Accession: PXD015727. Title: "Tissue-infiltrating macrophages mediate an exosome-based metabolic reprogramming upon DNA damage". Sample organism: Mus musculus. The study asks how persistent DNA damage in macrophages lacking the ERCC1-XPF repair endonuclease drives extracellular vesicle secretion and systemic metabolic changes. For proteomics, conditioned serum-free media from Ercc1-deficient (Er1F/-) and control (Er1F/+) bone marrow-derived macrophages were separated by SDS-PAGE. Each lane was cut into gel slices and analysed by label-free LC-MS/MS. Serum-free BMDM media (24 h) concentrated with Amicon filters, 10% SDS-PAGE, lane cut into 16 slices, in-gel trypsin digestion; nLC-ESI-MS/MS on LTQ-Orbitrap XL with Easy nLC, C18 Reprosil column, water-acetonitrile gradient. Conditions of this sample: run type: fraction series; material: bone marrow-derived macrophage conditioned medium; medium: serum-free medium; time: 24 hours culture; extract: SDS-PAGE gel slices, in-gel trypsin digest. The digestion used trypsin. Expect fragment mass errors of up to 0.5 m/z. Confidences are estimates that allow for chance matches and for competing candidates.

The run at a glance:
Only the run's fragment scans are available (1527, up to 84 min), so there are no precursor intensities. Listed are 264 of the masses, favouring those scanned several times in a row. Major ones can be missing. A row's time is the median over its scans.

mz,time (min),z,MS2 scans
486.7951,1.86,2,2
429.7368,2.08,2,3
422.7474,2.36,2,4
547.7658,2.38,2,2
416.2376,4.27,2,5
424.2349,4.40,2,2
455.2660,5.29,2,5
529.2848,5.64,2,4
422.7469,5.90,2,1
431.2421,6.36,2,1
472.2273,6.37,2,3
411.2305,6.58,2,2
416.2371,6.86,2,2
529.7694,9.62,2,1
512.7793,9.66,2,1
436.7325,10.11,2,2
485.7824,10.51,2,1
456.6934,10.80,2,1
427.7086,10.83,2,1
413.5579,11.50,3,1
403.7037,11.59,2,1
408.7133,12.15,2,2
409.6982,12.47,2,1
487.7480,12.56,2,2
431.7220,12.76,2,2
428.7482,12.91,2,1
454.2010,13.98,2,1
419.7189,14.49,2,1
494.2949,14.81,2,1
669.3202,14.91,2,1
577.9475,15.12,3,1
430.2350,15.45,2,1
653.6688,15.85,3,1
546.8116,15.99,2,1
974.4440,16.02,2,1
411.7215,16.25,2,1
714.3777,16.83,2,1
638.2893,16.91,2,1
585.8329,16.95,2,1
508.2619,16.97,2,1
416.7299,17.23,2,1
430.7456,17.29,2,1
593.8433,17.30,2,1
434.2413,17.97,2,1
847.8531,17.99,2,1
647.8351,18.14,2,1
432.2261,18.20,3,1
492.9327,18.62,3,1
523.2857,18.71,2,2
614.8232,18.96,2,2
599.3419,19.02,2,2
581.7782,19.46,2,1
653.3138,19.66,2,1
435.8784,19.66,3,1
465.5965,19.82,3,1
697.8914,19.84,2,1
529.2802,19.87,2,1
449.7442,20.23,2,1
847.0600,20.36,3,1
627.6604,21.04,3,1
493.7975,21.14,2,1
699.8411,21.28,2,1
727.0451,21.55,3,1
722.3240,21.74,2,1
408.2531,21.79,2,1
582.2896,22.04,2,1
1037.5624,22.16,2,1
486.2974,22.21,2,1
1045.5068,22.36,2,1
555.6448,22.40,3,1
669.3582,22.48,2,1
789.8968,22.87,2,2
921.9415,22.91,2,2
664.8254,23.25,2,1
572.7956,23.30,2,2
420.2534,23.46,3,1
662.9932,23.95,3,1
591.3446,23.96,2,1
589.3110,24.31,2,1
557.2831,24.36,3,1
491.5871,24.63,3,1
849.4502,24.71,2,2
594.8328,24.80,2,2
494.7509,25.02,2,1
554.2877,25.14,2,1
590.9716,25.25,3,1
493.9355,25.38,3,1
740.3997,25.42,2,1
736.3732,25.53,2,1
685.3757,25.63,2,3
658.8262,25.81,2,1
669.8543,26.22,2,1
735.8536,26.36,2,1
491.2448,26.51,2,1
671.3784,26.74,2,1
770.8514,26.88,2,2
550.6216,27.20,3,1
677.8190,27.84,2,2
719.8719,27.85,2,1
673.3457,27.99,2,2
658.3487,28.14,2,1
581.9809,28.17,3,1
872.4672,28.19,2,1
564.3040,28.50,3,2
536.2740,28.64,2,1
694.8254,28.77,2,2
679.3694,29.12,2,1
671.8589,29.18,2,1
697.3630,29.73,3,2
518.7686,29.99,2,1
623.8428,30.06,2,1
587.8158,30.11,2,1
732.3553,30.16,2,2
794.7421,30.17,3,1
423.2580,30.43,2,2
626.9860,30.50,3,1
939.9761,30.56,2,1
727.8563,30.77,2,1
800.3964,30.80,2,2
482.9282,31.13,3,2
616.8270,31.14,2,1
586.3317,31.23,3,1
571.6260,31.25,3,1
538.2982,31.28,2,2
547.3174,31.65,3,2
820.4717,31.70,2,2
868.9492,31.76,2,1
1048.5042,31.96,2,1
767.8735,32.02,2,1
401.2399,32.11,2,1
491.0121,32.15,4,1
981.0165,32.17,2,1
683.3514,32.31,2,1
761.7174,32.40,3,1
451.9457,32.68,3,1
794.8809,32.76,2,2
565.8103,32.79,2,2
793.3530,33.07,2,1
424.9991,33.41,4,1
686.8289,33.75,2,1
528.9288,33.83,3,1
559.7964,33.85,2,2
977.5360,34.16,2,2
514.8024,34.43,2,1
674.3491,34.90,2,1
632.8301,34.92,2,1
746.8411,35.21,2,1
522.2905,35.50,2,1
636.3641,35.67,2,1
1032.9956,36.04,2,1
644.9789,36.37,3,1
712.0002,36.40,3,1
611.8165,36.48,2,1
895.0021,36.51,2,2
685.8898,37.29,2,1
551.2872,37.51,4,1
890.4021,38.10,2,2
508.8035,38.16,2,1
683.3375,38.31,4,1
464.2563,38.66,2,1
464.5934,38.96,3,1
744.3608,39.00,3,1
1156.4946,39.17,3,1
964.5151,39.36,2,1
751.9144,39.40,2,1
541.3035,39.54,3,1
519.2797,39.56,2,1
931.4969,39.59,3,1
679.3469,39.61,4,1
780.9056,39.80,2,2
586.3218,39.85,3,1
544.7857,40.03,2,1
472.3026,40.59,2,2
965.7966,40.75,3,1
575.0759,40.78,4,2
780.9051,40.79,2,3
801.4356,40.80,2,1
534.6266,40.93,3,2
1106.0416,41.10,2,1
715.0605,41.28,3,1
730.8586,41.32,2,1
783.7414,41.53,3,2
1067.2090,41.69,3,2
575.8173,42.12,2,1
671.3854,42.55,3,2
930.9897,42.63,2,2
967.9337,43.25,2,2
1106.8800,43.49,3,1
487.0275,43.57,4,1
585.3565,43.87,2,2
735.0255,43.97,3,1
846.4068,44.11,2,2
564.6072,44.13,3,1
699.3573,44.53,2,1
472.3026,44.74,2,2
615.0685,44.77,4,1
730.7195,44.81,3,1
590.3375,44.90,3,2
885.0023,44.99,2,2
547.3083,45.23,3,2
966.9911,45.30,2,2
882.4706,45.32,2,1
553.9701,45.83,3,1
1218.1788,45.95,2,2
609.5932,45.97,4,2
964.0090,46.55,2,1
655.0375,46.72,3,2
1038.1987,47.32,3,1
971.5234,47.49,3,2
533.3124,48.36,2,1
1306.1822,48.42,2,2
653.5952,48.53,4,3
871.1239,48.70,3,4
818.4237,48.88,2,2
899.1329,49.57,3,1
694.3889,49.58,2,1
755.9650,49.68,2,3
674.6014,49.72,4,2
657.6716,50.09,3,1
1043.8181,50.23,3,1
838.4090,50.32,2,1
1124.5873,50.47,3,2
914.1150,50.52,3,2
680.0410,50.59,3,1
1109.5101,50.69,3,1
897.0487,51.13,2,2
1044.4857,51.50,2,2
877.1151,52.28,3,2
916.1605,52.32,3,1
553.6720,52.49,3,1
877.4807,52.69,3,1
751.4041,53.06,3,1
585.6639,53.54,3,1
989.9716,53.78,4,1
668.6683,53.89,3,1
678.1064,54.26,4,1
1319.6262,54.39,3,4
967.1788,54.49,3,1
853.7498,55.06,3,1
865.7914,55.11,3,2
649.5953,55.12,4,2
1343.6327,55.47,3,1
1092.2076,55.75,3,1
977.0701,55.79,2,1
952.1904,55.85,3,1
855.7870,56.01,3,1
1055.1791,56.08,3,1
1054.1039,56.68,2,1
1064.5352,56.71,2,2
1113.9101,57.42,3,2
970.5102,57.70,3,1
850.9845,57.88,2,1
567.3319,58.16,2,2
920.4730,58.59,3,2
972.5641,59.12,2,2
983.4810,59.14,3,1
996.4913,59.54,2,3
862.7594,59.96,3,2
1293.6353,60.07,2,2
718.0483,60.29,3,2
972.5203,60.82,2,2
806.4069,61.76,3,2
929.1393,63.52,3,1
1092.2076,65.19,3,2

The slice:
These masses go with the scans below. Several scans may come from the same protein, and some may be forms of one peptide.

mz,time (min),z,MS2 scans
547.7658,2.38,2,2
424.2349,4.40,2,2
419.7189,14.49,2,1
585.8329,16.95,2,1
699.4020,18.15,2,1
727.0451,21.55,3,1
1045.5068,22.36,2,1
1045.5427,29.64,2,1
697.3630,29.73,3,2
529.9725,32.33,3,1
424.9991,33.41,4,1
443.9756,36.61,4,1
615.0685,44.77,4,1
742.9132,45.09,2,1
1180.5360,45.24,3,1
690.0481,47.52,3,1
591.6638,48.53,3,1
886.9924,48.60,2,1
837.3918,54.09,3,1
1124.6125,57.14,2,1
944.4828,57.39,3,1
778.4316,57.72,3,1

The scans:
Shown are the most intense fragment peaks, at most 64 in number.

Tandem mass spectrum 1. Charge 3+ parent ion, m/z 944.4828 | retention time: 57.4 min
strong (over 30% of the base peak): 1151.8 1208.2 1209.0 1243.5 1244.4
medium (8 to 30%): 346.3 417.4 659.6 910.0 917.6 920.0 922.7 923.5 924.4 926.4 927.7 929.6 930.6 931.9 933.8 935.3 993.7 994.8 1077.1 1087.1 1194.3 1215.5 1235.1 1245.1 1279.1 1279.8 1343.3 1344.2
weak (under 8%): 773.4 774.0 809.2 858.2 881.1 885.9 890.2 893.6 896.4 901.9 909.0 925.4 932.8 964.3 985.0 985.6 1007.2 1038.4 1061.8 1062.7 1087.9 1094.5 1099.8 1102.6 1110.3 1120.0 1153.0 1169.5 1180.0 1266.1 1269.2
Sequence: HVLVEYPM(ox)ALSFAAAQELWELAAQK (confidence 0.99)
Peaks accounted for: b22++ at 1243.5; b21++ at 1208.2; b20++ at 1151.8; b24++ at 1343.3; y3 at 346.3; b19++ at 1087.1; y17++ at 924.4; y6 at 659.6; y4 at 417.4; b23++ at 1279.1; b8 at 985.6; b10 at 1169.5; b15++ at 809.2

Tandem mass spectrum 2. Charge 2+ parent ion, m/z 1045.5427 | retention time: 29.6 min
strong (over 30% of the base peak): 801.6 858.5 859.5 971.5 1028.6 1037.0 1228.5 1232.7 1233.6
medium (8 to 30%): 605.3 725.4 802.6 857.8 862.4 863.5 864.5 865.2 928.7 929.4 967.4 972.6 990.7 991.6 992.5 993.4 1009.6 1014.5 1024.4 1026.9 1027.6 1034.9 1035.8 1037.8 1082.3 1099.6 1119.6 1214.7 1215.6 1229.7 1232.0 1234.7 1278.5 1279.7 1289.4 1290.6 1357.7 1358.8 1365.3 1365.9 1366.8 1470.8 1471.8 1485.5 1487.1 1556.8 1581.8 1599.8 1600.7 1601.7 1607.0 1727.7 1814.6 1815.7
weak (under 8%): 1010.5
Sequence: AYKKELEEQLGPVAEETR (confidence 0.99)
Peaks accounted for: y8 at 858.5; y7 at 801.6; b10 at 1232.7; y8 isotope at 859.5; precursor-H2O++ at 1037.0; y9 at 971.5; b10 isotope at 1233.6; y11 at 1228.5; b7 at 862.4; y13 at 1470.8; y12 at 1357.7; y16++ at 928.7; y10 at 1099.6; y14 at 1599.8; y9 isotope at 972.6; y15++ at 864.5; y11 isotope at 1229.7; y5 at 605.3; b9 at 1119.6; b8 at 991.6; y14 isotope at 1600.7; y13 isotope at 1471.8; b14 at 1556.8; y7 isotope at 802.6; y12 isotope at 1358.8; b7 isotope at 863.5; b10-NH3 at 1215.6; b10-H2O at 1214.7; y14-H2O at 1581.8

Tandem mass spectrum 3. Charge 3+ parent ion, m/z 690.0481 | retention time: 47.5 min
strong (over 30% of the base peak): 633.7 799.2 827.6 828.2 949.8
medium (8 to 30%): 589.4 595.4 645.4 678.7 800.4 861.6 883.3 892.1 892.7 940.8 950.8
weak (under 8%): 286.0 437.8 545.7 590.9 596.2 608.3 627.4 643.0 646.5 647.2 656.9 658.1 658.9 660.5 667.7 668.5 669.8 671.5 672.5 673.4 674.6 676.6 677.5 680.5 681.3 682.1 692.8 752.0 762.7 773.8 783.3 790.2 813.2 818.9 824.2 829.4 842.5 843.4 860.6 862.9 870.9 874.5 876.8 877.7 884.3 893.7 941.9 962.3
Sequence: GIDEGPDGLKLISDIIREK (confidence 0.99)
Peaks accounted for: y17++ at 949.8; y17+++ at 633.7; y15++ at 827.6; y14++ at 799.2; y16++ at 892.1; y17-H2O++ or y17-NH3++ at 940.8; y16-H2O+++ or y16-NH3+++ at 589.4; y16+++ at 595.4; y16-H2O++ or y16-NH3++ at 883.3; y7 at 860.6; y7-H2O at 842.5; b3 at 286.0

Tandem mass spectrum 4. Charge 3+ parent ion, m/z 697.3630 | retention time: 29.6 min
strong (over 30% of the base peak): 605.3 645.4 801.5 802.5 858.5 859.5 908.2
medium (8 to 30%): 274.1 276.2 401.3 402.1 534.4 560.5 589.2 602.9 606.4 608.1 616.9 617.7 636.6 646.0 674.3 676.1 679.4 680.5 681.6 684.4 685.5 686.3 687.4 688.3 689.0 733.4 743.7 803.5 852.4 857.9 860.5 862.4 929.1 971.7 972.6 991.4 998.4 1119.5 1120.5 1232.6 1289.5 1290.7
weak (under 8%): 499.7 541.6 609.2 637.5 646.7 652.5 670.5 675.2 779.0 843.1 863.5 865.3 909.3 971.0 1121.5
The same neutral mass as scan 2, in a different charge state and at about the same time. Recurring here: that scan's b7, b8, b9, b10, y5, y7, y8 and y9.
Sequence: AYKKELEEQLGPVAEETR (confidence 0.99)
Peaks accounted for: y8 at 858.5; y7 at 801.5; b11++ at 645.4; y5 at 605.3; b16++ at 908.2; y8 isotope at 859.5; y7 isotope at 802.5; b10++ at 616.9; b10-H2O++ at 608.1; b11-H2O++ at 636.6; y6-NH3 at 687.4; y7++ at 401.3; y9 at 971.7; b9 at 1119.5; y12++ at 679.4; b13++ at 743.7; y4 at 534.4; y2 at 276.2; b7 at 862.4; b6 at 733.4; y9 isotope at 972.6; b9++ at 560.5; b10 at 1232.6; b8 at 991.4; y5 isotope at 606.4; y12-H2O++ at 670.5; y10-H2O++ at 541.6; b14++ at 779.0; b7 isotope at 863.5

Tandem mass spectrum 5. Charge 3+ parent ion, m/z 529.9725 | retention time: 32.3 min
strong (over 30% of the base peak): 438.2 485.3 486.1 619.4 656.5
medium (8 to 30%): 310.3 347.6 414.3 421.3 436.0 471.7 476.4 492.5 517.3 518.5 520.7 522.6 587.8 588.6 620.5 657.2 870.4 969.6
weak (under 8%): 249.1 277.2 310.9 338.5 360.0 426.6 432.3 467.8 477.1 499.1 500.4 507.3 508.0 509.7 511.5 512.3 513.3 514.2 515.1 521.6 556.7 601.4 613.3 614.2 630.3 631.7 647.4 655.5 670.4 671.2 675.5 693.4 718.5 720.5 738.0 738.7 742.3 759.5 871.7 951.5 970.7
Sequence: IYHLQSKVPTFVR (confidence 0.99)
Peaks accounted for: y5 at 619.4; b8++ at 485.3; y11++ at 656.5; y11+++ at 438.2; y5++ at 310.3; y5 isotope at 620.5; y10++ at 587.8; b8-H2O++ at 476.4; b8 at 969.6; b7++ at 436.0; b7 at 870.4; b3 at 414.3; y3 at 421.3; y12+++ at 492.5; y6 at 718.5; b5 at 655.5; y12++ at 738.0; b8 isotope at 970.7; y5-H2O at 601.4; b6 at 742.3; b2 at 277.2

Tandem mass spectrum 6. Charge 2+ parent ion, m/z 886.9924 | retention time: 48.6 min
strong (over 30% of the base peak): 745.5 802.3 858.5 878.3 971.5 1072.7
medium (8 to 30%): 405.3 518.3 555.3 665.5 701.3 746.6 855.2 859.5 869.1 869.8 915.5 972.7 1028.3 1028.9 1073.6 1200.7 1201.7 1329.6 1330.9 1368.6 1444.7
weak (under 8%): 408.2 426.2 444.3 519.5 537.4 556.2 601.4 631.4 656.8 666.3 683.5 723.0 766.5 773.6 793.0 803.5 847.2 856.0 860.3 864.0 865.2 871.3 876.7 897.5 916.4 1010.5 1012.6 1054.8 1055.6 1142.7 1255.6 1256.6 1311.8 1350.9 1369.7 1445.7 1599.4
Sequence: GLGTDEKTLINILTER (confidence 0.99)
Peaks accounted for: precursor-H2O++ at 878.3; y9 at 1072.7; y6 at 745.5; y7 at 858.5; b8 at 802.3; y8 at 971.5; y11 at 1329.6; y9 isotope at 1073.6; y10 at 1200.7; y4 at 518.3; y8 isotope at 972.7; b10 at 1028.3; y7 isotope at 859.5; y10 isotope at 1201.7; y6 isotope at 746.6; b7 at 701.3; b9 at 915.5; y11++ at 665.5; b6-H2O at 555.3; y3 at 405.3; b13 at 1368.6; y12 at 1444.7; b10-H2O at 1010.5; y5 at 631.4; y12 isotope at 1445.7; b12 at 1255.6; b9-H2O at 897.5; b5-H2O at 426.2; b12 isotope at 1256.6; b6-H2O isotope at 556.2; y13++ at 773.6; b8 isotope at 803.5; b9 isotope at 916.4; b5 at 444.3; b11 at 1142.7; b13 isotope at 1369.7; y11-H2O at 1311.8; y12++ at 723.0

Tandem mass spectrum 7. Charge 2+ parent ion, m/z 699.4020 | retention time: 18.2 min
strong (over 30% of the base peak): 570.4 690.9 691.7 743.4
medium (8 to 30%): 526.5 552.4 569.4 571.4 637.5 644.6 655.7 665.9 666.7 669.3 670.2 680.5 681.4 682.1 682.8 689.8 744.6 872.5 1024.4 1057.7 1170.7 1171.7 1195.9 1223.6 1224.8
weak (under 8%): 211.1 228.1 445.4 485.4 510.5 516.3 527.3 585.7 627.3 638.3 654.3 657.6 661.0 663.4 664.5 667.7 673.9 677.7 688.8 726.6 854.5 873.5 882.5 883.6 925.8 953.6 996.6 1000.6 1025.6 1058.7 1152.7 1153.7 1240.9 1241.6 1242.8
Sequence: ARLGKEVQAAQAR (confidence 0.99)
Peaks accounted for: precursor-H2O++ at 690.9; y7 at 743.4; y11 at 1170.7; y8 at 872.5; b12 at 1223.6; y11 isotope at 1171.7; y10 at 1057.7; b5 at 526.5; y7 isotope at 744.6; y6 at 644.6; b10 at 1024.4; b6-H2O at 637.5; b8 at 882.5; b9 at 953.6; y5 at 516.3; y8 isotope at 873.5; y4 at 445.4; y10 isotope at 1058.7; a10 at 996.6; y9 at 1000.6; b2-NH3 at 211.1; b8 isotope at 883.6

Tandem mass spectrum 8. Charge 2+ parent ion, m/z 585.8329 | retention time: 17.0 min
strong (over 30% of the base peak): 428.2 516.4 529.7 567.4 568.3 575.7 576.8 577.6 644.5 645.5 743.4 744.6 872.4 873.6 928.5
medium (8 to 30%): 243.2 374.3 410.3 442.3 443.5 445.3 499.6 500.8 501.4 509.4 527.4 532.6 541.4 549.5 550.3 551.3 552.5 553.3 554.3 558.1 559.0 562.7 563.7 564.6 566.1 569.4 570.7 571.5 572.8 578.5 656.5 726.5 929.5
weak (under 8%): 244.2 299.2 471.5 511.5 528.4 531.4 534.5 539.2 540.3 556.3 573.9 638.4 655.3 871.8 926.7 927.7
Compared with scan 7, this peptide measures about 227.14 Da lighter. Shared peaks include scan 7's y4, y5, y6, y7 and y8. Moved by the same mass: that scan's b5 to 299.2 (b3 here), b8 to 655.3 (b6 here), b9 to 726.5 (b7 here).
Sequence: LGKEVQAAQAR (confidence 0.99)
Peaks accounted for: precursor-H2O++ at 576.8; y7 at 743.4; y8 at 872.4; y5 at 516.4; b4 at 428.2; y6 at 644.5; y10++ at 529.7; y4 at 445.3; b5 at 527.4; y3 at 374.3; b4-H2O at 410.3; b5-H2O at 509.4; b7 at 726.5; b5 isotope at 528.4; b6 at 655.3; b6-NH3 at 638.4; b3 at 299.2

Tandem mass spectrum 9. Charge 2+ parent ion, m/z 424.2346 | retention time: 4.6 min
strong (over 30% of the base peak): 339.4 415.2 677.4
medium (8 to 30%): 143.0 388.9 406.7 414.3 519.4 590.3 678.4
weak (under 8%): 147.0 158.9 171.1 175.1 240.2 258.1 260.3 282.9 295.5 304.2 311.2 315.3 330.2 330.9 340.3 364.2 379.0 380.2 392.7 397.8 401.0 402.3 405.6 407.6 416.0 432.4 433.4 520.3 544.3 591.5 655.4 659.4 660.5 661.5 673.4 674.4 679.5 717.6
Sequence: AVSASKER (confidence 0.99)
Peaks accounted for: y6++ at 339.4; y6 at 677.4; precursor-H2O++ at 415.2; y6 isotope at 678.4; y4 at 519.4; y5 at 590.3; y7++ at 388.9; y3-H2O at 414.3; a2 at 143.0; b2 at 171.1; y4 isotope at 520.3; b7 at 673.4; y1 at 175.1; y2 at 304.2; y3 at 432.4; y5 isotope at 591.5; y6-H2O at 659.4; y4++ at 260.3; b3 at 258.1; b4-H2O at 311.2; y6-H2O isotope at 660.5; y3 isotope at 433.4; b7 isotope at 674.4

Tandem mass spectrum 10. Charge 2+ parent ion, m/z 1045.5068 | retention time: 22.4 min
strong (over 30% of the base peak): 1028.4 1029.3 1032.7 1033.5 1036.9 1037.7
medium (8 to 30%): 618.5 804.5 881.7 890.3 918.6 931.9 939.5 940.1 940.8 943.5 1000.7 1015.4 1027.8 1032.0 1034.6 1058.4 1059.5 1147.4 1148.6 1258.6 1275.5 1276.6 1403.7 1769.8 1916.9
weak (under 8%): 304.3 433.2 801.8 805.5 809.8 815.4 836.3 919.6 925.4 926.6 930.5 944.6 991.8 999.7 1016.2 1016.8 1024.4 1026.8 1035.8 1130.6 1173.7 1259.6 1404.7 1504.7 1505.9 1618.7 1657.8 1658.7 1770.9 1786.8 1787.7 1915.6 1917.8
Sequence: VIVC(cam)NTKQDNNWGKEER (confidence 0.99)
Peaks accounted for: precursor-H2O++ at 1036.9; y8 at 1032.7; y8 isotope at 1033.5; b9 at 1058.4; y14++ at 890.3; y9 at 1147.4; y10 at 1275.5; y10-NH3 or a11 at 1258.6; y15++ at 939.5; y8-NH3 at 1015.4; b9 isotope at 1059.5; y5 at 618.5; y6 at 804.5; y11 at 1403.7; y10 isotope at 1276.6; y7 at 918.6; b15-NH3 at 1769.8; b8 at 943.5; b14 at 1657.8; y11 isotope at 1404.7; y12 isotope at 1505.9; y12 at 1504.7; b15 at 1786.8; b8-NH3 at 926.6; b15 isotope at 1787.7; y13++ at 809.8; y9-NH3 at 1130.6; b14 isotope at 1658.7; y3 at 433.2; b15-NH3 isotope at 1770.9; y13 at 1618.7; b8 isotope at 944.6; b7 at 815.4; b8-H2O at 925.4; y15-H2O++ at 930.5; y2 at 304.3; y6 isotope at 805.5; y7 isotope at 919.6

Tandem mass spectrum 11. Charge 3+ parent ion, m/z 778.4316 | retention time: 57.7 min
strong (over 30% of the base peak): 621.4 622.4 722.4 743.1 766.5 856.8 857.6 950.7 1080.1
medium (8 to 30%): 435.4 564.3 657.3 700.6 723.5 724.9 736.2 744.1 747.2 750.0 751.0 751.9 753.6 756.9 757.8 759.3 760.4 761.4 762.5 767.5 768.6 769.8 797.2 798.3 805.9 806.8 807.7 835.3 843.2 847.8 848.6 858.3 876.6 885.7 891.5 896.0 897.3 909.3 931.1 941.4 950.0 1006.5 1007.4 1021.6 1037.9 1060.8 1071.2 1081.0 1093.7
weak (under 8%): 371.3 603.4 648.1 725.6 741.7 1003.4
Sequence: LKLTPVDYLLGVADLTGELM(ox)R (confidence 0.99)
Peaks accounted for: y5 at 621.4; y6 at 722.4; y5 isotope at 622.4; b16++ at 856.8; b20++ at 1080.1; y6 isotope at 723.5; y4 at 564.3; b15++ at 806.8; b14++ at 750.0; b20-H2O++ at 1071.2; b17++ at 885.7; b19++ at 1006.5; y9 at 1021.6; y3 at 435.4; b17-H2O++ at 876.6; b12-H2O++ at 648.1; y5-H2O at 603.4

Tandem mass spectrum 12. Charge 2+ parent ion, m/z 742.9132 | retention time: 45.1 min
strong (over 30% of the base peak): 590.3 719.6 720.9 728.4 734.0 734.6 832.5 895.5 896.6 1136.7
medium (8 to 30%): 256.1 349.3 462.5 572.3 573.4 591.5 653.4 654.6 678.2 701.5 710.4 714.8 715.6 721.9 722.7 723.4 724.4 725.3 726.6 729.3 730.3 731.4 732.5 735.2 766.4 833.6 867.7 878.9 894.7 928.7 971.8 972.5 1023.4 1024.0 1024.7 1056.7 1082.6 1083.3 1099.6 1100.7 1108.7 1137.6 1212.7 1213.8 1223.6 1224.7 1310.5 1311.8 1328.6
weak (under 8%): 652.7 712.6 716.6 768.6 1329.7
Sequence: (ac)-AAALQRIEQLSSR (confidence 0.99)
Peaks accounted for: precursor-H2O++ at 734.0; b8 at 895.5; y5 at 590.3; b8 isotope at 896.6; y7 at 832.5; y6 at 719.6; b10 at 1136.7; b6 at 653.4; y9-NH3 at 1099.6; b12 at 1310.5; b9 at 1023.4; y5-H2O at 572.3; y7 isotope at 833.6; y5 isotope at 591.5; b3 at 256.1; b11 at 1223.6; b10 isotope at 1137.6; y10-NH3 at 1212.7; b7 at 766.4; b6 isotope at 654.6; y10-NH3 isotope at 1213.8; y9-NH3 isotope at 1100.7; b11 isotope at 1224.7; y4 at 462.5; y3 at 349.3

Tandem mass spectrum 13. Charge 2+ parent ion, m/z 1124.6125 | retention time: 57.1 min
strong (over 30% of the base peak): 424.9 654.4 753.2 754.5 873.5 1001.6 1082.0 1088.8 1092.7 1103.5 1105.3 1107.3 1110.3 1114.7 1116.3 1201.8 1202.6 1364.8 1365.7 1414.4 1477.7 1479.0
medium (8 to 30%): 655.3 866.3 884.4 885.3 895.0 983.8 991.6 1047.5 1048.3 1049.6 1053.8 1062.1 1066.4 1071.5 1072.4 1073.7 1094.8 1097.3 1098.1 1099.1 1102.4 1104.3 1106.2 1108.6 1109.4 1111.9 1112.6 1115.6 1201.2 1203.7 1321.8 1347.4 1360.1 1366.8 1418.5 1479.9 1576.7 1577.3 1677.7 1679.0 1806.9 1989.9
Sequence: (ac)-SVTLQTVLYSLQEEQARLK (confidence 0.90)
Peaks accounted for: y10 at 1201.8; y11 at 1364.8; y12 at 1477.7; b6-H2O at 654.4; y8 at 1001.6; y9 at 1114.7; y11 isotope at 1365.7; y7 at 873.5; y10 isotope at 1202.6; y9 isotope at 1115.6; b6-H2O isotope at 655.3

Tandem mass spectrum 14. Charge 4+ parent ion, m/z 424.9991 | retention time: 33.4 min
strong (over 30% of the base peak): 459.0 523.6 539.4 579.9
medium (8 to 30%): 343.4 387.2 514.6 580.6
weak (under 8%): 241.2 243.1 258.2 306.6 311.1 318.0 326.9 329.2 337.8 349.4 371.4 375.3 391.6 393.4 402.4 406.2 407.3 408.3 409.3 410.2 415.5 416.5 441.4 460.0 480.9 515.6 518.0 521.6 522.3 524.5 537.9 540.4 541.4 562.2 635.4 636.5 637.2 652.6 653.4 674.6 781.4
Sequence: RLLRFSSQIHNLGR (confidence 0.70)
Peaks accounted for: y10++ at 579.9; y4 at 459.0; b4 at 539.4; b6++ or y10+++ at 387.2; y13+++ at 514.6; b4 isotope at 540.4; b4-NH3 at 522.3; y4 isotope at 460.0

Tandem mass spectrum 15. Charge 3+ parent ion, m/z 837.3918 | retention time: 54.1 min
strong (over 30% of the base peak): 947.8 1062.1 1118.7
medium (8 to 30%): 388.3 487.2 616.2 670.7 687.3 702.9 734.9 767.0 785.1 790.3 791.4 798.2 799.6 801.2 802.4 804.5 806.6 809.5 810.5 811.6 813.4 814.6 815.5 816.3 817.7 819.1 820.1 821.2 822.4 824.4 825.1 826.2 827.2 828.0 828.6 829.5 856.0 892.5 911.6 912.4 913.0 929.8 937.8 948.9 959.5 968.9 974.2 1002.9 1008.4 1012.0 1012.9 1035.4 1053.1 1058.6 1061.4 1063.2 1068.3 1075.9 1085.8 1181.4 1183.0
Sequence: (ac)-AC(cam)SEFSFHM(ox)PSLEELAEVLQK (confidence 0.99)
Peaks accounted for: b18++ at 1062.1; b19++ at 1118.7; b16++ at 947.8; y6 at 687.3; b14++ at 856.0; y5 at 616.2; b13++ at 791.4; b15++ or y8-NH3 at 912.4; y9 at 1058.6; y3 at 388.3; b8 at 1008.4; y4 at 487.2

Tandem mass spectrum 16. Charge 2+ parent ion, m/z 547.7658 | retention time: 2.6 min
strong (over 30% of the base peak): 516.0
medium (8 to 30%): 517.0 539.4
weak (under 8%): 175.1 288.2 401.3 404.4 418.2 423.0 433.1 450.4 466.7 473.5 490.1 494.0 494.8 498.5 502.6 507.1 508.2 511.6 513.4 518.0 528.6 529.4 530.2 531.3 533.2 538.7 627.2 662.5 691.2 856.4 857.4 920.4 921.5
Sequence: RM(ox)EEETKR (confidence 0.95)
Peaks accounted for: precursor-H2O++ at 538.7; y1 at 175.1

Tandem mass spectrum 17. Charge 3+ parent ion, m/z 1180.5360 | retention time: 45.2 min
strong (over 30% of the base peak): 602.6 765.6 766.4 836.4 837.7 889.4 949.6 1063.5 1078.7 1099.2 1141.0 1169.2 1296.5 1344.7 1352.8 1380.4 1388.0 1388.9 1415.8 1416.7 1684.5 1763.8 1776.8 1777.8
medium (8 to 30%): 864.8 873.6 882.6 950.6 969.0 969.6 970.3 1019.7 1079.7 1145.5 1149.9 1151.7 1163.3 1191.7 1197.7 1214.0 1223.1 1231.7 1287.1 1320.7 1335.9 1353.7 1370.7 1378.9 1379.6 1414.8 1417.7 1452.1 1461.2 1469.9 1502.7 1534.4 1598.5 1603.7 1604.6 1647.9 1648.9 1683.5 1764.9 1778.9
Sequence: YLSNAYAREEFASTC(cam)PDDEEIELAYEQVAR (confidence 0.99)
Peaks accounted for: y6 at 765.6; b12 at 1415.8; y7 at 836.4; b11 at 1344.7; y15 at 1776.8; y9 at 1078.7; y15 isotope at 1777.8; b22++ at 1296.5; y8 at 949.6; b23++ at 1352.8; b12 isotope at 1416.7; b15 at 1763.8; b24++ at 1388.0; y5 at 602.6; y6 isotope at 766.4; b29++ at 1683.5; y9 isotope at 1079.7; b21++ at 1231.7; b10 at 1197.7; b28++ at 1647.9; b25++ at 1469.9; b14 isotope at 1604.6; b15 isotope at 1764.9; y16++ at 969.0; b27++ at 1598.5; y17++ at 1019.7; b14 at 1603.7; y8 isotope at 950.6; y20-H2O++ at 1163.3; b15++ at 882.6; b26++ at 1534.4; b13 at 1502.7; y10 at 1191.7; b15-H2O++ at 873.6; y24++ at 1414.8; y11 at 1320.7; b22-H2O++ at 1287.1

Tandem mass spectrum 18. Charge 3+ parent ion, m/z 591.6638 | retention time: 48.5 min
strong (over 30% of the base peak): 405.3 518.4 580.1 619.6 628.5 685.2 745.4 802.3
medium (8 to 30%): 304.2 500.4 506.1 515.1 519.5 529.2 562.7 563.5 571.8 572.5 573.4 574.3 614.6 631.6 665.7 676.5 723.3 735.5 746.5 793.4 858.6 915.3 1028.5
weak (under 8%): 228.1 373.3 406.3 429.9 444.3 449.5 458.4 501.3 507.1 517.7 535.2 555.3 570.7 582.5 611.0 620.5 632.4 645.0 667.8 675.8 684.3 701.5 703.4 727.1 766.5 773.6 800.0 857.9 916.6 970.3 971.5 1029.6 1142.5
The same neutral mass as scan 6, at another charge and at about the same time. Recurring here: scan 6's b11, y3, y4, y5, y6, y11++, y12++ and y13++.
Sequence: GLGTDEKTLINILTER (confidence 0.99)
Peaks accounted for: y4 at 518.4; y14++ at 802.3; b12++ at 628.5; y3 at 405.3; b12-H2O++ at 619.6; b13++ at 685.2; y6 at 745.4; b11++ at 571.8; y5 at 631.6; y4 isotope at 519.5; b10++ at 515.1; y12++ at 723.3; b10 at 1028.5; b9 at 915.3; b10-H2O++ at 506.1; y11++ at 665.7; b6 at 573.4; y6 isotope at 746.5; y2 at 304.2; y7 or y15++ at 858.6; y4-H2O at 500.4; b14++ at 735.5; y13++ at 773.6; b9++ at 458.4; b10 isotope at 1029.6; y7++ at 429.9; b6-H2O at 555.3; b5 at 444.3; y3 isotope at 406.3; b11 at 1142.5; b15++ at 800.0; b7 at 701.5; y6++ at 373.3; b3 at 228.1; y5 isotope at 632.4

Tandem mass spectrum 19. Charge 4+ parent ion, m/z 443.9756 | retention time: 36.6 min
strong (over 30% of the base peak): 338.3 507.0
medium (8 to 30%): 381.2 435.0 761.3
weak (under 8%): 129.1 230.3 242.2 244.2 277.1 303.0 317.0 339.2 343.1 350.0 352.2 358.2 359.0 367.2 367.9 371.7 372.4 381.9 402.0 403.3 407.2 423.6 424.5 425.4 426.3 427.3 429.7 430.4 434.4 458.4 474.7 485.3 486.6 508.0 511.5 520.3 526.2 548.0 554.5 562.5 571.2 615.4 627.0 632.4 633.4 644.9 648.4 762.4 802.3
Sequence: LKGWFEPIVEDM(ox)HR (confidence 0.99)
Peaks accounted for: y8++ at 507.0; y8+++ at 338.3; b6++ or y9+++ at 381.2; b6 at 761.3; b6 isotope at 762.4; y7++ at 458.4; b5 at 632.4; y3++ at 230.3; y9++ at 571.2

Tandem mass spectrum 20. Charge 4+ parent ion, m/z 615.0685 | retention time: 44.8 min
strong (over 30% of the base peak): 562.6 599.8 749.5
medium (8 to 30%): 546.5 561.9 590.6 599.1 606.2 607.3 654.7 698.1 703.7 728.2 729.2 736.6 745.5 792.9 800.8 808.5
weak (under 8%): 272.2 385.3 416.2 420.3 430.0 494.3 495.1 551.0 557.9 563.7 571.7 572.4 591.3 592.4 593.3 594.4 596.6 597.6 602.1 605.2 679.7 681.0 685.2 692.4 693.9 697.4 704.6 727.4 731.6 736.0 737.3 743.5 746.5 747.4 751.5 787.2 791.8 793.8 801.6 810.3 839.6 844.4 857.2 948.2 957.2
Sequence: VLHEEHIELLM(ox)EEFEFLKR (confidence 0.99)
Peaks accounted for: y17+++ at 749.5; y12++ or b13-H2O++ at 800.8; b12++ or b6 at 745.5; y16+++ at 703.7; y11++ at 736.0; y5 at 692.4; y6 at 839.6; y3 at 416.2

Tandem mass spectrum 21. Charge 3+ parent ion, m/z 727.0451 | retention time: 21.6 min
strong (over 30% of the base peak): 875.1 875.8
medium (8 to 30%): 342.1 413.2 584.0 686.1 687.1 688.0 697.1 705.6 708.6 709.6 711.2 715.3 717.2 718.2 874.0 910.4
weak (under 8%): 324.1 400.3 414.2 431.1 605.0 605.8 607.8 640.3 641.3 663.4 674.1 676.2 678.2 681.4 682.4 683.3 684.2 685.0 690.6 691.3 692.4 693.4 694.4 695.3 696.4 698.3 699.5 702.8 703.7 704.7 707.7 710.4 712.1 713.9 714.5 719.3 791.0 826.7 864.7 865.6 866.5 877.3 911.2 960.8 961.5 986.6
Sequence: RPTVLGSSGC(cam)APPENEPALVK (confidence 0.80)
Peaks accounted for: b17++ at 875.1; y4-NH3 at 413.2; b7 at 711.2; b14++ at 705.6; b7 isotope at 712.1; y13++ at 691.3; y4-NH3 isotope at 414.2

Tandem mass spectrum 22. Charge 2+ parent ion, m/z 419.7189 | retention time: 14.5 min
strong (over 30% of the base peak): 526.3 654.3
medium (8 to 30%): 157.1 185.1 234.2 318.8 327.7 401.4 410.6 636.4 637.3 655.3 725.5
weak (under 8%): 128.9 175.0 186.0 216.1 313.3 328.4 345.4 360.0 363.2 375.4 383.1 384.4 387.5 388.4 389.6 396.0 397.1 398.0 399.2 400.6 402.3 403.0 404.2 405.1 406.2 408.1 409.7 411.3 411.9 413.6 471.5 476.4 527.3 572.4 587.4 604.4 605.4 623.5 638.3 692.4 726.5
Sequence: LAQYESK (confidence 0.90)
Peaks accounted for: y5 at 654.3; y4 at 526.3; b2 at 185.1; y6 at 725.5; y5 isotope at 655.3; y5++ at 327.7; precursor-H2O++ at 410.6; y2 at 234.2; y5-H2O++ at 318.8; a2 at 157.1; y5-NH3 at 637.3; y5-H2O at 636.4; b5 at 605.4; b3 at 313.3; y3 at 363.2; y4 isotope at 527.3; y6 isotope at 726.5; y5-NH3 isotope at 638.3

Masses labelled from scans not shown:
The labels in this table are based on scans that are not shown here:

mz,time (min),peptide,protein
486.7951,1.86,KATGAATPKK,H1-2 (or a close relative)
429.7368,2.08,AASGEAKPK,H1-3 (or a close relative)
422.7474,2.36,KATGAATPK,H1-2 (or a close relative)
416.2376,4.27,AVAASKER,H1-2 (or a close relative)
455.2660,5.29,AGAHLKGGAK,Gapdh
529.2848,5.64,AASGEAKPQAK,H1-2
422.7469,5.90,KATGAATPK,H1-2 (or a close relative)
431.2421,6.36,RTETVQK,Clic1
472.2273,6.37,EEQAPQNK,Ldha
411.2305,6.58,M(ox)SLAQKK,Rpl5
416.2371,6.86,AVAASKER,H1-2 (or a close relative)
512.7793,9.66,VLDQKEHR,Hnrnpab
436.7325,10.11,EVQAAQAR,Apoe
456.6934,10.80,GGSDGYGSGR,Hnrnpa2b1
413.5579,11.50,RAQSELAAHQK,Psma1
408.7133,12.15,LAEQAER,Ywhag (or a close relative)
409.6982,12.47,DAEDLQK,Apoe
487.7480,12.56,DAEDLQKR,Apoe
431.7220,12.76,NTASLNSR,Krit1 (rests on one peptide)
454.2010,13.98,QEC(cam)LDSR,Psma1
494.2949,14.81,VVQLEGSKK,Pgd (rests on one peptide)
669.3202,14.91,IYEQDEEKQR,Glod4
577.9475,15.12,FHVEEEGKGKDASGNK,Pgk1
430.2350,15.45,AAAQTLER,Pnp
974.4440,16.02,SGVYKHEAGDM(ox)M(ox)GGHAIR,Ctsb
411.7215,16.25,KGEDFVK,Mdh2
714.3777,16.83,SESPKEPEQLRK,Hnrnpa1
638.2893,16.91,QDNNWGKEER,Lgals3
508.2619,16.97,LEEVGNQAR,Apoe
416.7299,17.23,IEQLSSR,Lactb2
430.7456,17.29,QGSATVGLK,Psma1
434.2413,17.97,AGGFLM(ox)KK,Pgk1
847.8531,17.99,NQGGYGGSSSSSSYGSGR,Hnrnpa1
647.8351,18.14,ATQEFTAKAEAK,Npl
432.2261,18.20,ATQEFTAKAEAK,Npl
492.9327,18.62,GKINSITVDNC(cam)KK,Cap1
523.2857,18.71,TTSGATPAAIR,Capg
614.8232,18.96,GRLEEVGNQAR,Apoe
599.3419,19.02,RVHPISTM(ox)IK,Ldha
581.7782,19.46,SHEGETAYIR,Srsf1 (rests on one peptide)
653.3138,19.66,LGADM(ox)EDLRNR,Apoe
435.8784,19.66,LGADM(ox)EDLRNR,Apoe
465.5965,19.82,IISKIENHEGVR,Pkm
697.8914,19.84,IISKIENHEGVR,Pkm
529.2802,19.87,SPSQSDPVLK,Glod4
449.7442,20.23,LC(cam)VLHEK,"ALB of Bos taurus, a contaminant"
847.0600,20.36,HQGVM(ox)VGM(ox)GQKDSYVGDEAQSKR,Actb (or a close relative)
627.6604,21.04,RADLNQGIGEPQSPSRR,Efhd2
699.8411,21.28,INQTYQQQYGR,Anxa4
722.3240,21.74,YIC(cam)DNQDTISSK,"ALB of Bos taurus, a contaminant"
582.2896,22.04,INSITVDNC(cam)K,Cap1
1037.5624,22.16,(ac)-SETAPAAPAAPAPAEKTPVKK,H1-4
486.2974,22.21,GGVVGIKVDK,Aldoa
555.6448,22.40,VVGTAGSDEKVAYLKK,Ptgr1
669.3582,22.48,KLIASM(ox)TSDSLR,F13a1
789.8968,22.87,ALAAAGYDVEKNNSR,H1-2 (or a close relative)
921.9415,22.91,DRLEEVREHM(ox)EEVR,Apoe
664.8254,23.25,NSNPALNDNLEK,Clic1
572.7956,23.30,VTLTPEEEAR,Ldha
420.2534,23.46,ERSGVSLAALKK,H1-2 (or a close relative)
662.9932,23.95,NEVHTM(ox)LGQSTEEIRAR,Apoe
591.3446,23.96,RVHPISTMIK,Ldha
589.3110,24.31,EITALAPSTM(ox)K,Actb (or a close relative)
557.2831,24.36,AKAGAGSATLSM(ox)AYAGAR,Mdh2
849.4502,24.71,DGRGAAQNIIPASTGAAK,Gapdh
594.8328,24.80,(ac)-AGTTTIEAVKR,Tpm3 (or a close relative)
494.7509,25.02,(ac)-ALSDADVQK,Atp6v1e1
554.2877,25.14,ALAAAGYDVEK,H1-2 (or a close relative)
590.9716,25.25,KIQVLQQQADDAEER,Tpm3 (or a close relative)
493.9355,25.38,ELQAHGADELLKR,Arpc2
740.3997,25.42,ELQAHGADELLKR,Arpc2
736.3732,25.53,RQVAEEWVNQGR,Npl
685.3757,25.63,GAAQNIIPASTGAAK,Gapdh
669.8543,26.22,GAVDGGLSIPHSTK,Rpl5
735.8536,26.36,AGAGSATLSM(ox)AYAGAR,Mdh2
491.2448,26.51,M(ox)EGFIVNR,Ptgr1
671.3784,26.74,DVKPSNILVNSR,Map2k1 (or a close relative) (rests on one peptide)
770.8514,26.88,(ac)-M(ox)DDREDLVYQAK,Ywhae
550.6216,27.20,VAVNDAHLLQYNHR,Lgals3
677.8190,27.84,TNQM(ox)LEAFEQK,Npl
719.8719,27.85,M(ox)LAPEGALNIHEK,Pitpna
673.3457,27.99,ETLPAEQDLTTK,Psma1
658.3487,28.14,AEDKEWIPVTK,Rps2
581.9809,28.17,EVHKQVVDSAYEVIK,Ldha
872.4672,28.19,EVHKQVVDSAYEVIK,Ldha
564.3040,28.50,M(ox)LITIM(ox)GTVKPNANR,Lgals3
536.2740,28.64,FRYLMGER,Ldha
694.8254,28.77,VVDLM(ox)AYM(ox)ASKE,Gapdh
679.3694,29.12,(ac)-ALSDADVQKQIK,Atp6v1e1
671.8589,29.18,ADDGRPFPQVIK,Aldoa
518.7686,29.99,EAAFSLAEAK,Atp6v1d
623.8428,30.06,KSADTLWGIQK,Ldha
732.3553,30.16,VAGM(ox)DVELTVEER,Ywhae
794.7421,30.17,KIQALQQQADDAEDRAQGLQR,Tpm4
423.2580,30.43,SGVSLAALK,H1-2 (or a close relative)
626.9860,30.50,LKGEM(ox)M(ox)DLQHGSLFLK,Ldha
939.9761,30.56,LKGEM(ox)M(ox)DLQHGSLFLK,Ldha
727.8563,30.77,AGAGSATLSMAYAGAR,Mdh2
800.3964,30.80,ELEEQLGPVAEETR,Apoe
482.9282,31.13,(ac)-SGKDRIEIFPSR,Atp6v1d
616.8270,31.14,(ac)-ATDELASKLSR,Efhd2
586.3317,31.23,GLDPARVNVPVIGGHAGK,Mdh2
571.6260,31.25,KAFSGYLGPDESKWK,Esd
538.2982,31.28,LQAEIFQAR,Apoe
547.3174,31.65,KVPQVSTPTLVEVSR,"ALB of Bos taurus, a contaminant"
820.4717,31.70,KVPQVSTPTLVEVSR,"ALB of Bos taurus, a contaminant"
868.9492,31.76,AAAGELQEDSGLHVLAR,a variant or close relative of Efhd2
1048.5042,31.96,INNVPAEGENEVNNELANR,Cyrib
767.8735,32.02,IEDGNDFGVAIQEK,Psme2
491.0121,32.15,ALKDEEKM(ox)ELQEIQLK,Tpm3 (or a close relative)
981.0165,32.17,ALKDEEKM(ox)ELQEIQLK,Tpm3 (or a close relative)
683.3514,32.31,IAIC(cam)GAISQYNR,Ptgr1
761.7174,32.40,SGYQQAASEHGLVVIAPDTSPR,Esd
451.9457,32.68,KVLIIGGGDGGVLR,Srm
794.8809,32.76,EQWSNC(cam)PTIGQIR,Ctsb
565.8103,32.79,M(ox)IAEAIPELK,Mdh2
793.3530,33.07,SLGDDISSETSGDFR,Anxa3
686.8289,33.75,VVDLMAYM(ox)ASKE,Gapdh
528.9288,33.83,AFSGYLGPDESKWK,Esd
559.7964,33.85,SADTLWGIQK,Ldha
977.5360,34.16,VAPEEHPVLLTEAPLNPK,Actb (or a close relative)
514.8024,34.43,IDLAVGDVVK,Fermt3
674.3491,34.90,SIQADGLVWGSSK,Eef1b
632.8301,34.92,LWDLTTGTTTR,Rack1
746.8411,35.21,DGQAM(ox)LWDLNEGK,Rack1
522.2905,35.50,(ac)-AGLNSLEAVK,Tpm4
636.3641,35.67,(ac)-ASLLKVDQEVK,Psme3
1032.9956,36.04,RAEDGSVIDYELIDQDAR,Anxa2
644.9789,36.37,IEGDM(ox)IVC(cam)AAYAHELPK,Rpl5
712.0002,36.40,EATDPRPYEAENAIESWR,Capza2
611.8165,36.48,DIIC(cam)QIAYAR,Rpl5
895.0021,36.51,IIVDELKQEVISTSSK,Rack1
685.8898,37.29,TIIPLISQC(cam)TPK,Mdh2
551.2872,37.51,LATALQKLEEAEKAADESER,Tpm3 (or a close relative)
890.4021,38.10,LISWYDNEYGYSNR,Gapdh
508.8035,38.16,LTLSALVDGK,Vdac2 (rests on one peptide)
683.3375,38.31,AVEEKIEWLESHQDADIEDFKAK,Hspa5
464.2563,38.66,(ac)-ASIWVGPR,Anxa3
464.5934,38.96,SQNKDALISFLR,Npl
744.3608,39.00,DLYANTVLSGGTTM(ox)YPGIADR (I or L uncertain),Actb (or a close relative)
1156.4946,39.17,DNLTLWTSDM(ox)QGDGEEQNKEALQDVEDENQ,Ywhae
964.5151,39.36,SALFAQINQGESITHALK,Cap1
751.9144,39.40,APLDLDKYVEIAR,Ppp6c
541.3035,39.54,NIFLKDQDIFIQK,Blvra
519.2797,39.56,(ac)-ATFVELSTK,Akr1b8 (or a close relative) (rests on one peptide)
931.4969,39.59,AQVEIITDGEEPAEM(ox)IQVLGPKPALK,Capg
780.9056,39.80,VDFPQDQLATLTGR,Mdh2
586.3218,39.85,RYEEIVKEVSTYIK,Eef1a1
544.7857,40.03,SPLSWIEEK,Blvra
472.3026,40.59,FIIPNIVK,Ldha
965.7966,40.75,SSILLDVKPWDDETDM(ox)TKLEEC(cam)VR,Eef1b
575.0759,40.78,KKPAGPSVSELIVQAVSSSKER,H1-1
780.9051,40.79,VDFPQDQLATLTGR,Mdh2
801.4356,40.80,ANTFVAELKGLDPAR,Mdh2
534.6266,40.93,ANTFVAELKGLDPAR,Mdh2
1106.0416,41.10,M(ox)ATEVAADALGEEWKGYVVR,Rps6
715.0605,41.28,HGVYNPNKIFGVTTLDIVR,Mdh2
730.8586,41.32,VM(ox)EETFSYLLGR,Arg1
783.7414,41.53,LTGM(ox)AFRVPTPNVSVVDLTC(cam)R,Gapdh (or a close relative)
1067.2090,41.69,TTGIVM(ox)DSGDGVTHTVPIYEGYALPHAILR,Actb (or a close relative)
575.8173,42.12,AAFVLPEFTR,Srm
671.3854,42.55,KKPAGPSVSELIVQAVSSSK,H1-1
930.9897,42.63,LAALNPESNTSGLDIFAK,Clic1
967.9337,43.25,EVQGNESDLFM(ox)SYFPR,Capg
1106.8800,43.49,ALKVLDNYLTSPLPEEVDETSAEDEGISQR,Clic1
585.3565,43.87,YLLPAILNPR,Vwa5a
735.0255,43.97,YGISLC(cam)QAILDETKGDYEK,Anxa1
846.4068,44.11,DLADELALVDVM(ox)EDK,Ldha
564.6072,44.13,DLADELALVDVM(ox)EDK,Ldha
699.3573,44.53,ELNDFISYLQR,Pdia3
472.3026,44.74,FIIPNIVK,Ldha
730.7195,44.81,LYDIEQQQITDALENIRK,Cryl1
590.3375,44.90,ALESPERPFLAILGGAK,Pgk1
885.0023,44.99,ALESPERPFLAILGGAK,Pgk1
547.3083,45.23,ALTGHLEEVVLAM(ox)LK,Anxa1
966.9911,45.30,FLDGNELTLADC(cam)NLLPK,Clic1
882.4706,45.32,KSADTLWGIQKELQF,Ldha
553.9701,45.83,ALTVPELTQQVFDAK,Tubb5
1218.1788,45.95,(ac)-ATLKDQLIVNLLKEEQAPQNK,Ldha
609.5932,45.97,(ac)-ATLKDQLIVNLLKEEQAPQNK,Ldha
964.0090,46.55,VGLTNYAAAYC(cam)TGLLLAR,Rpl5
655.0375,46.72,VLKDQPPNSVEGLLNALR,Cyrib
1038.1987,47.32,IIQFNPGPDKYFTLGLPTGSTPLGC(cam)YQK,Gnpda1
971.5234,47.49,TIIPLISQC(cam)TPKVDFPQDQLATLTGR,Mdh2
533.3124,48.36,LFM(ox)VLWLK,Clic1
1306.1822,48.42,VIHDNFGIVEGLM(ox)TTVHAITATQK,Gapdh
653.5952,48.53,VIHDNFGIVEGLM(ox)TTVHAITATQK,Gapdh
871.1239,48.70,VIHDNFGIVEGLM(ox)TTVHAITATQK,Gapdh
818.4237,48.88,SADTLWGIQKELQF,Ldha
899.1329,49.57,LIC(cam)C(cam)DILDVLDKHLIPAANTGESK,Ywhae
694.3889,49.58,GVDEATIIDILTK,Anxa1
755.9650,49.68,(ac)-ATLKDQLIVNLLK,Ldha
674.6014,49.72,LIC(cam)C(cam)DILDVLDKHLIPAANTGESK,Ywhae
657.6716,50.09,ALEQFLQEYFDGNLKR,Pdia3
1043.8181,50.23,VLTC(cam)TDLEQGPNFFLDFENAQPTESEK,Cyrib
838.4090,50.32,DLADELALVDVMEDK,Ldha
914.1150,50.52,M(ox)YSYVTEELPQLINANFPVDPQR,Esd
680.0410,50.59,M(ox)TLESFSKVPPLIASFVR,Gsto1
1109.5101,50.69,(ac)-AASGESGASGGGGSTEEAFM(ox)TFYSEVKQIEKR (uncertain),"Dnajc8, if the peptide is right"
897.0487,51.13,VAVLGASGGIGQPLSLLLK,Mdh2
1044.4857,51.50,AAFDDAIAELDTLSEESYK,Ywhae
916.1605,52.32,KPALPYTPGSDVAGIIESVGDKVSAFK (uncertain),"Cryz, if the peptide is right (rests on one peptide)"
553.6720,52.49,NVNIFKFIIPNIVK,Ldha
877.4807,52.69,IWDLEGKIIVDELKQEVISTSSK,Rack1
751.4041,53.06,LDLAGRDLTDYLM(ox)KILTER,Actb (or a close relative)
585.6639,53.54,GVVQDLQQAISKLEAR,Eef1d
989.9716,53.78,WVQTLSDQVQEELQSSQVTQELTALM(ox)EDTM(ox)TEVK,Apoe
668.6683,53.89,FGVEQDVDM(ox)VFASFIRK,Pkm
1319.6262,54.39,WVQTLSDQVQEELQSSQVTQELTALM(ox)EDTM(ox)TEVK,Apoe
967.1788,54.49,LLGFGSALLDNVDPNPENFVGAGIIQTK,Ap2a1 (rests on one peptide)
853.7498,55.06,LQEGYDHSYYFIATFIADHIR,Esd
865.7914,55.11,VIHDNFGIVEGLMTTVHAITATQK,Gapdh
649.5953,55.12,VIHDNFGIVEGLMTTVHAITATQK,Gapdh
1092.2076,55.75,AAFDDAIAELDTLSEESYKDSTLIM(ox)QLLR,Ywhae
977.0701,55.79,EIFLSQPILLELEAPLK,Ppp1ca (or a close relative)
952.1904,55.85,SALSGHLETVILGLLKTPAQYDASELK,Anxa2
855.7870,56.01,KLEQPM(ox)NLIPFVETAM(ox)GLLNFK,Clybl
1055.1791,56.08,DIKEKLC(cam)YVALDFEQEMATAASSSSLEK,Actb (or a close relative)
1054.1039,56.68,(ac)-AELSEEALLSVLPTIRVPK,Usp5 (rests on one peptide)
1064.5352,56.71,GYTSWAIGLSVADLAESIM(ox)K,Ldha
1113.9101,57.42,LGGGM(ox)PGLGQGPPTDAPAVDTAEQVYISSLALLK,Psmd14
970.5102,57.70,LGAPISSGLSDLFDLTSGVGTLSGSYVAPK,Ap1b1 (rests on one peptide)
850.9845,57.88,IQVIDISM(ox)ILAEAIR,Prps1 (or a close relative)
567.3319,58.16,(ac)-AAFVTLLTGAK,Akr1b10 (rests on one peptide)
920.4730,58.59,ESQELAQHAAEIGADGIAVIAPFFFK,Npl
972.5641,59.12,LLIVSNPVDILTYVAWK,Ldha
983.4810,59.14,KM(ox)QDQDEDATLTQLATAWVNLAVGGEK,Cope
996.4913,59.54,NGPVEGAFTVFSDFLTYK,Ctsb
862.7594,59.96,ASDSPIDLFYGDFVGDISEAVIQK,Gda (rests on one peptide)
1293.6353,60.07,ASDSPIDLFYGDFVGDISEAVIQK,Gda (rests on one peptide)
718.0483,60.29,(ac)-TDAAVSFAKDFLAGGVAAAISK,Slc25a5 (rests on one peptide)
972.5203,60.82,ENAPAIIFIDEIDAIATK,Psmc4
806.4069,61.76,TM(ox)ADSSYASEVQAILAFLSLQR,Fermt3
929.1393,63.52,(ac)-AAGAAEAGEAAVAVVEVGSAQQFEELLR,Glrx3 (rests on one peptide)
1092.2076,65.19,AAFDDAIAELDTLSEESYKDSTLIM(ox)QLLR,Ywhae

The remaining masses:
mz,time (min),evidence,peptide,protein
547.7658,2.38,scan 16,RM(ox)EEETKR,Pitpna
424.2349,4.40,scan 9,AVSASKER,H1-5
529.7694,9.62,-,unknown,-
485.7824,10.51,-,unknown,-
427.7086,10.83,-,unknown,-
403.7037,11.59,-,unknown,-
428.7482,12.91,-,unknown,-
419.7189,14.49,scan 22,LAQYESK,Eef1b
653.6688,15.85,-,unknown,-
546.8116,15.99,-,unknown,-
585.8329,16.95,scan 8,LGKEVQAAQAR,Apoe
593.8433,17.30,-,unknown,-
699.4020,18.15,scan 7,ARLGKEVQAAQAR,Apoe
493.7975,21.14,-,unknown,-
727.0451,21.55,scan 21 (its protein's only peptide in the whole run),RPTVLGSSGC(cam)APPENEPALVK (uncertain),"Mzf1, if the peptide is right (rests on one peptide)"
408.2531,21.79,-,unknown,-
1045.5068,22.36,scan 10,VIVC(cam)NTKQDNNWGKEER,Lgals3
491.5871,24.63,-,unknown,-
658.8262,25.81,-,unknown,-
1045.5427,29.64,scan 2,AYKKELEEQLGPVAEETR,Apoe
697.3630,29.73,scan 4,AYKKELEEQLGPVAEETR,Apoe
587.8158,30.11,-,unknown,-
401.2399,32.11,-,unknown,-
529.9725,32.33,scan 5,IYHLQSKVPTFVR,Pitpna
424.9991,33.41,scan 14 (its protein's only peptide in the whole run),RLLRFSSQIHNLGR (uncertain),"Loxl3, if the peptide is right (rests on one peptide)"
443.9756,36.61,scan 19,LKGWFEPIVEDM(ox)HR,Apoe
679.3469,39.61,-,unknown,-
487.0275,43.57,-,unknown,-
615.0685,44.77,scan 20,VLHEEHIELLM(ox)EEFEFLKR,Blvra
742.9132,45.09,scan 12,(ac)-AAALQRIEQLSSR,Lactb2
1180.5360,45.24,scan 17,YLSNAYAREEFASTC(cam)PDDEEIELAYEQVAR,Clic1
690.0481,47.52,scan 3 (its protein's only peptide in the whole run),GIDEGPDGLKLISDIIREK,Gpd1l (rests on one peptide)
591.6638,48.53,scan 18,GLGTDEKTLINILTER,Anxa3
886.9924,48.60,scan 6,GLGTDEKTLINILTER,Anxa3
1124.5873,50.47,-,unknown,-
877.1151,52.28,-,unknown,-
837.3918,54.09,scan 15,(ac)-AC(cam)SEFSFHM(ox)PSLEELAEVLQK,Ester hydrolase C11orf54 homolog (Q91V76)
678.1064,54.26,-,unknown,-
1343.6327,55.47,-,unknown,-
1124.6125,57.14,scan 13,(ac)-SVTLQTVLYSLQEEQARLK,Ifi35
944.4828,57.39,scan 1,HVLVEYPM(ox)ALSFAAAQELWELAAQK,Blvra
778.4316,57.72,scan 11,LKLTPVDYLLGVADLTGELM(ox)R,Tsnax

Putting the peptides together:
- Scans 1 and 20: 2 peptides of Biliverdin reductase A (Blvra, Q9CY64). These scans cover residues 92-116 and 119-137 of its 295 residues.
- Scans 2, 4, 7, 8 and 19: 4 peptides of Apolipoprotein E (Apoe, P08226). These scans cover residues 83-113 and 271-284 of its 311 residues.
- Scans 5 and 16: 2 peptides of Phosphatidylinositol transfer protein alpha isoform (Pitpna, P53810). These scans cover residues 62-74 and 246-253 of its 271 residues.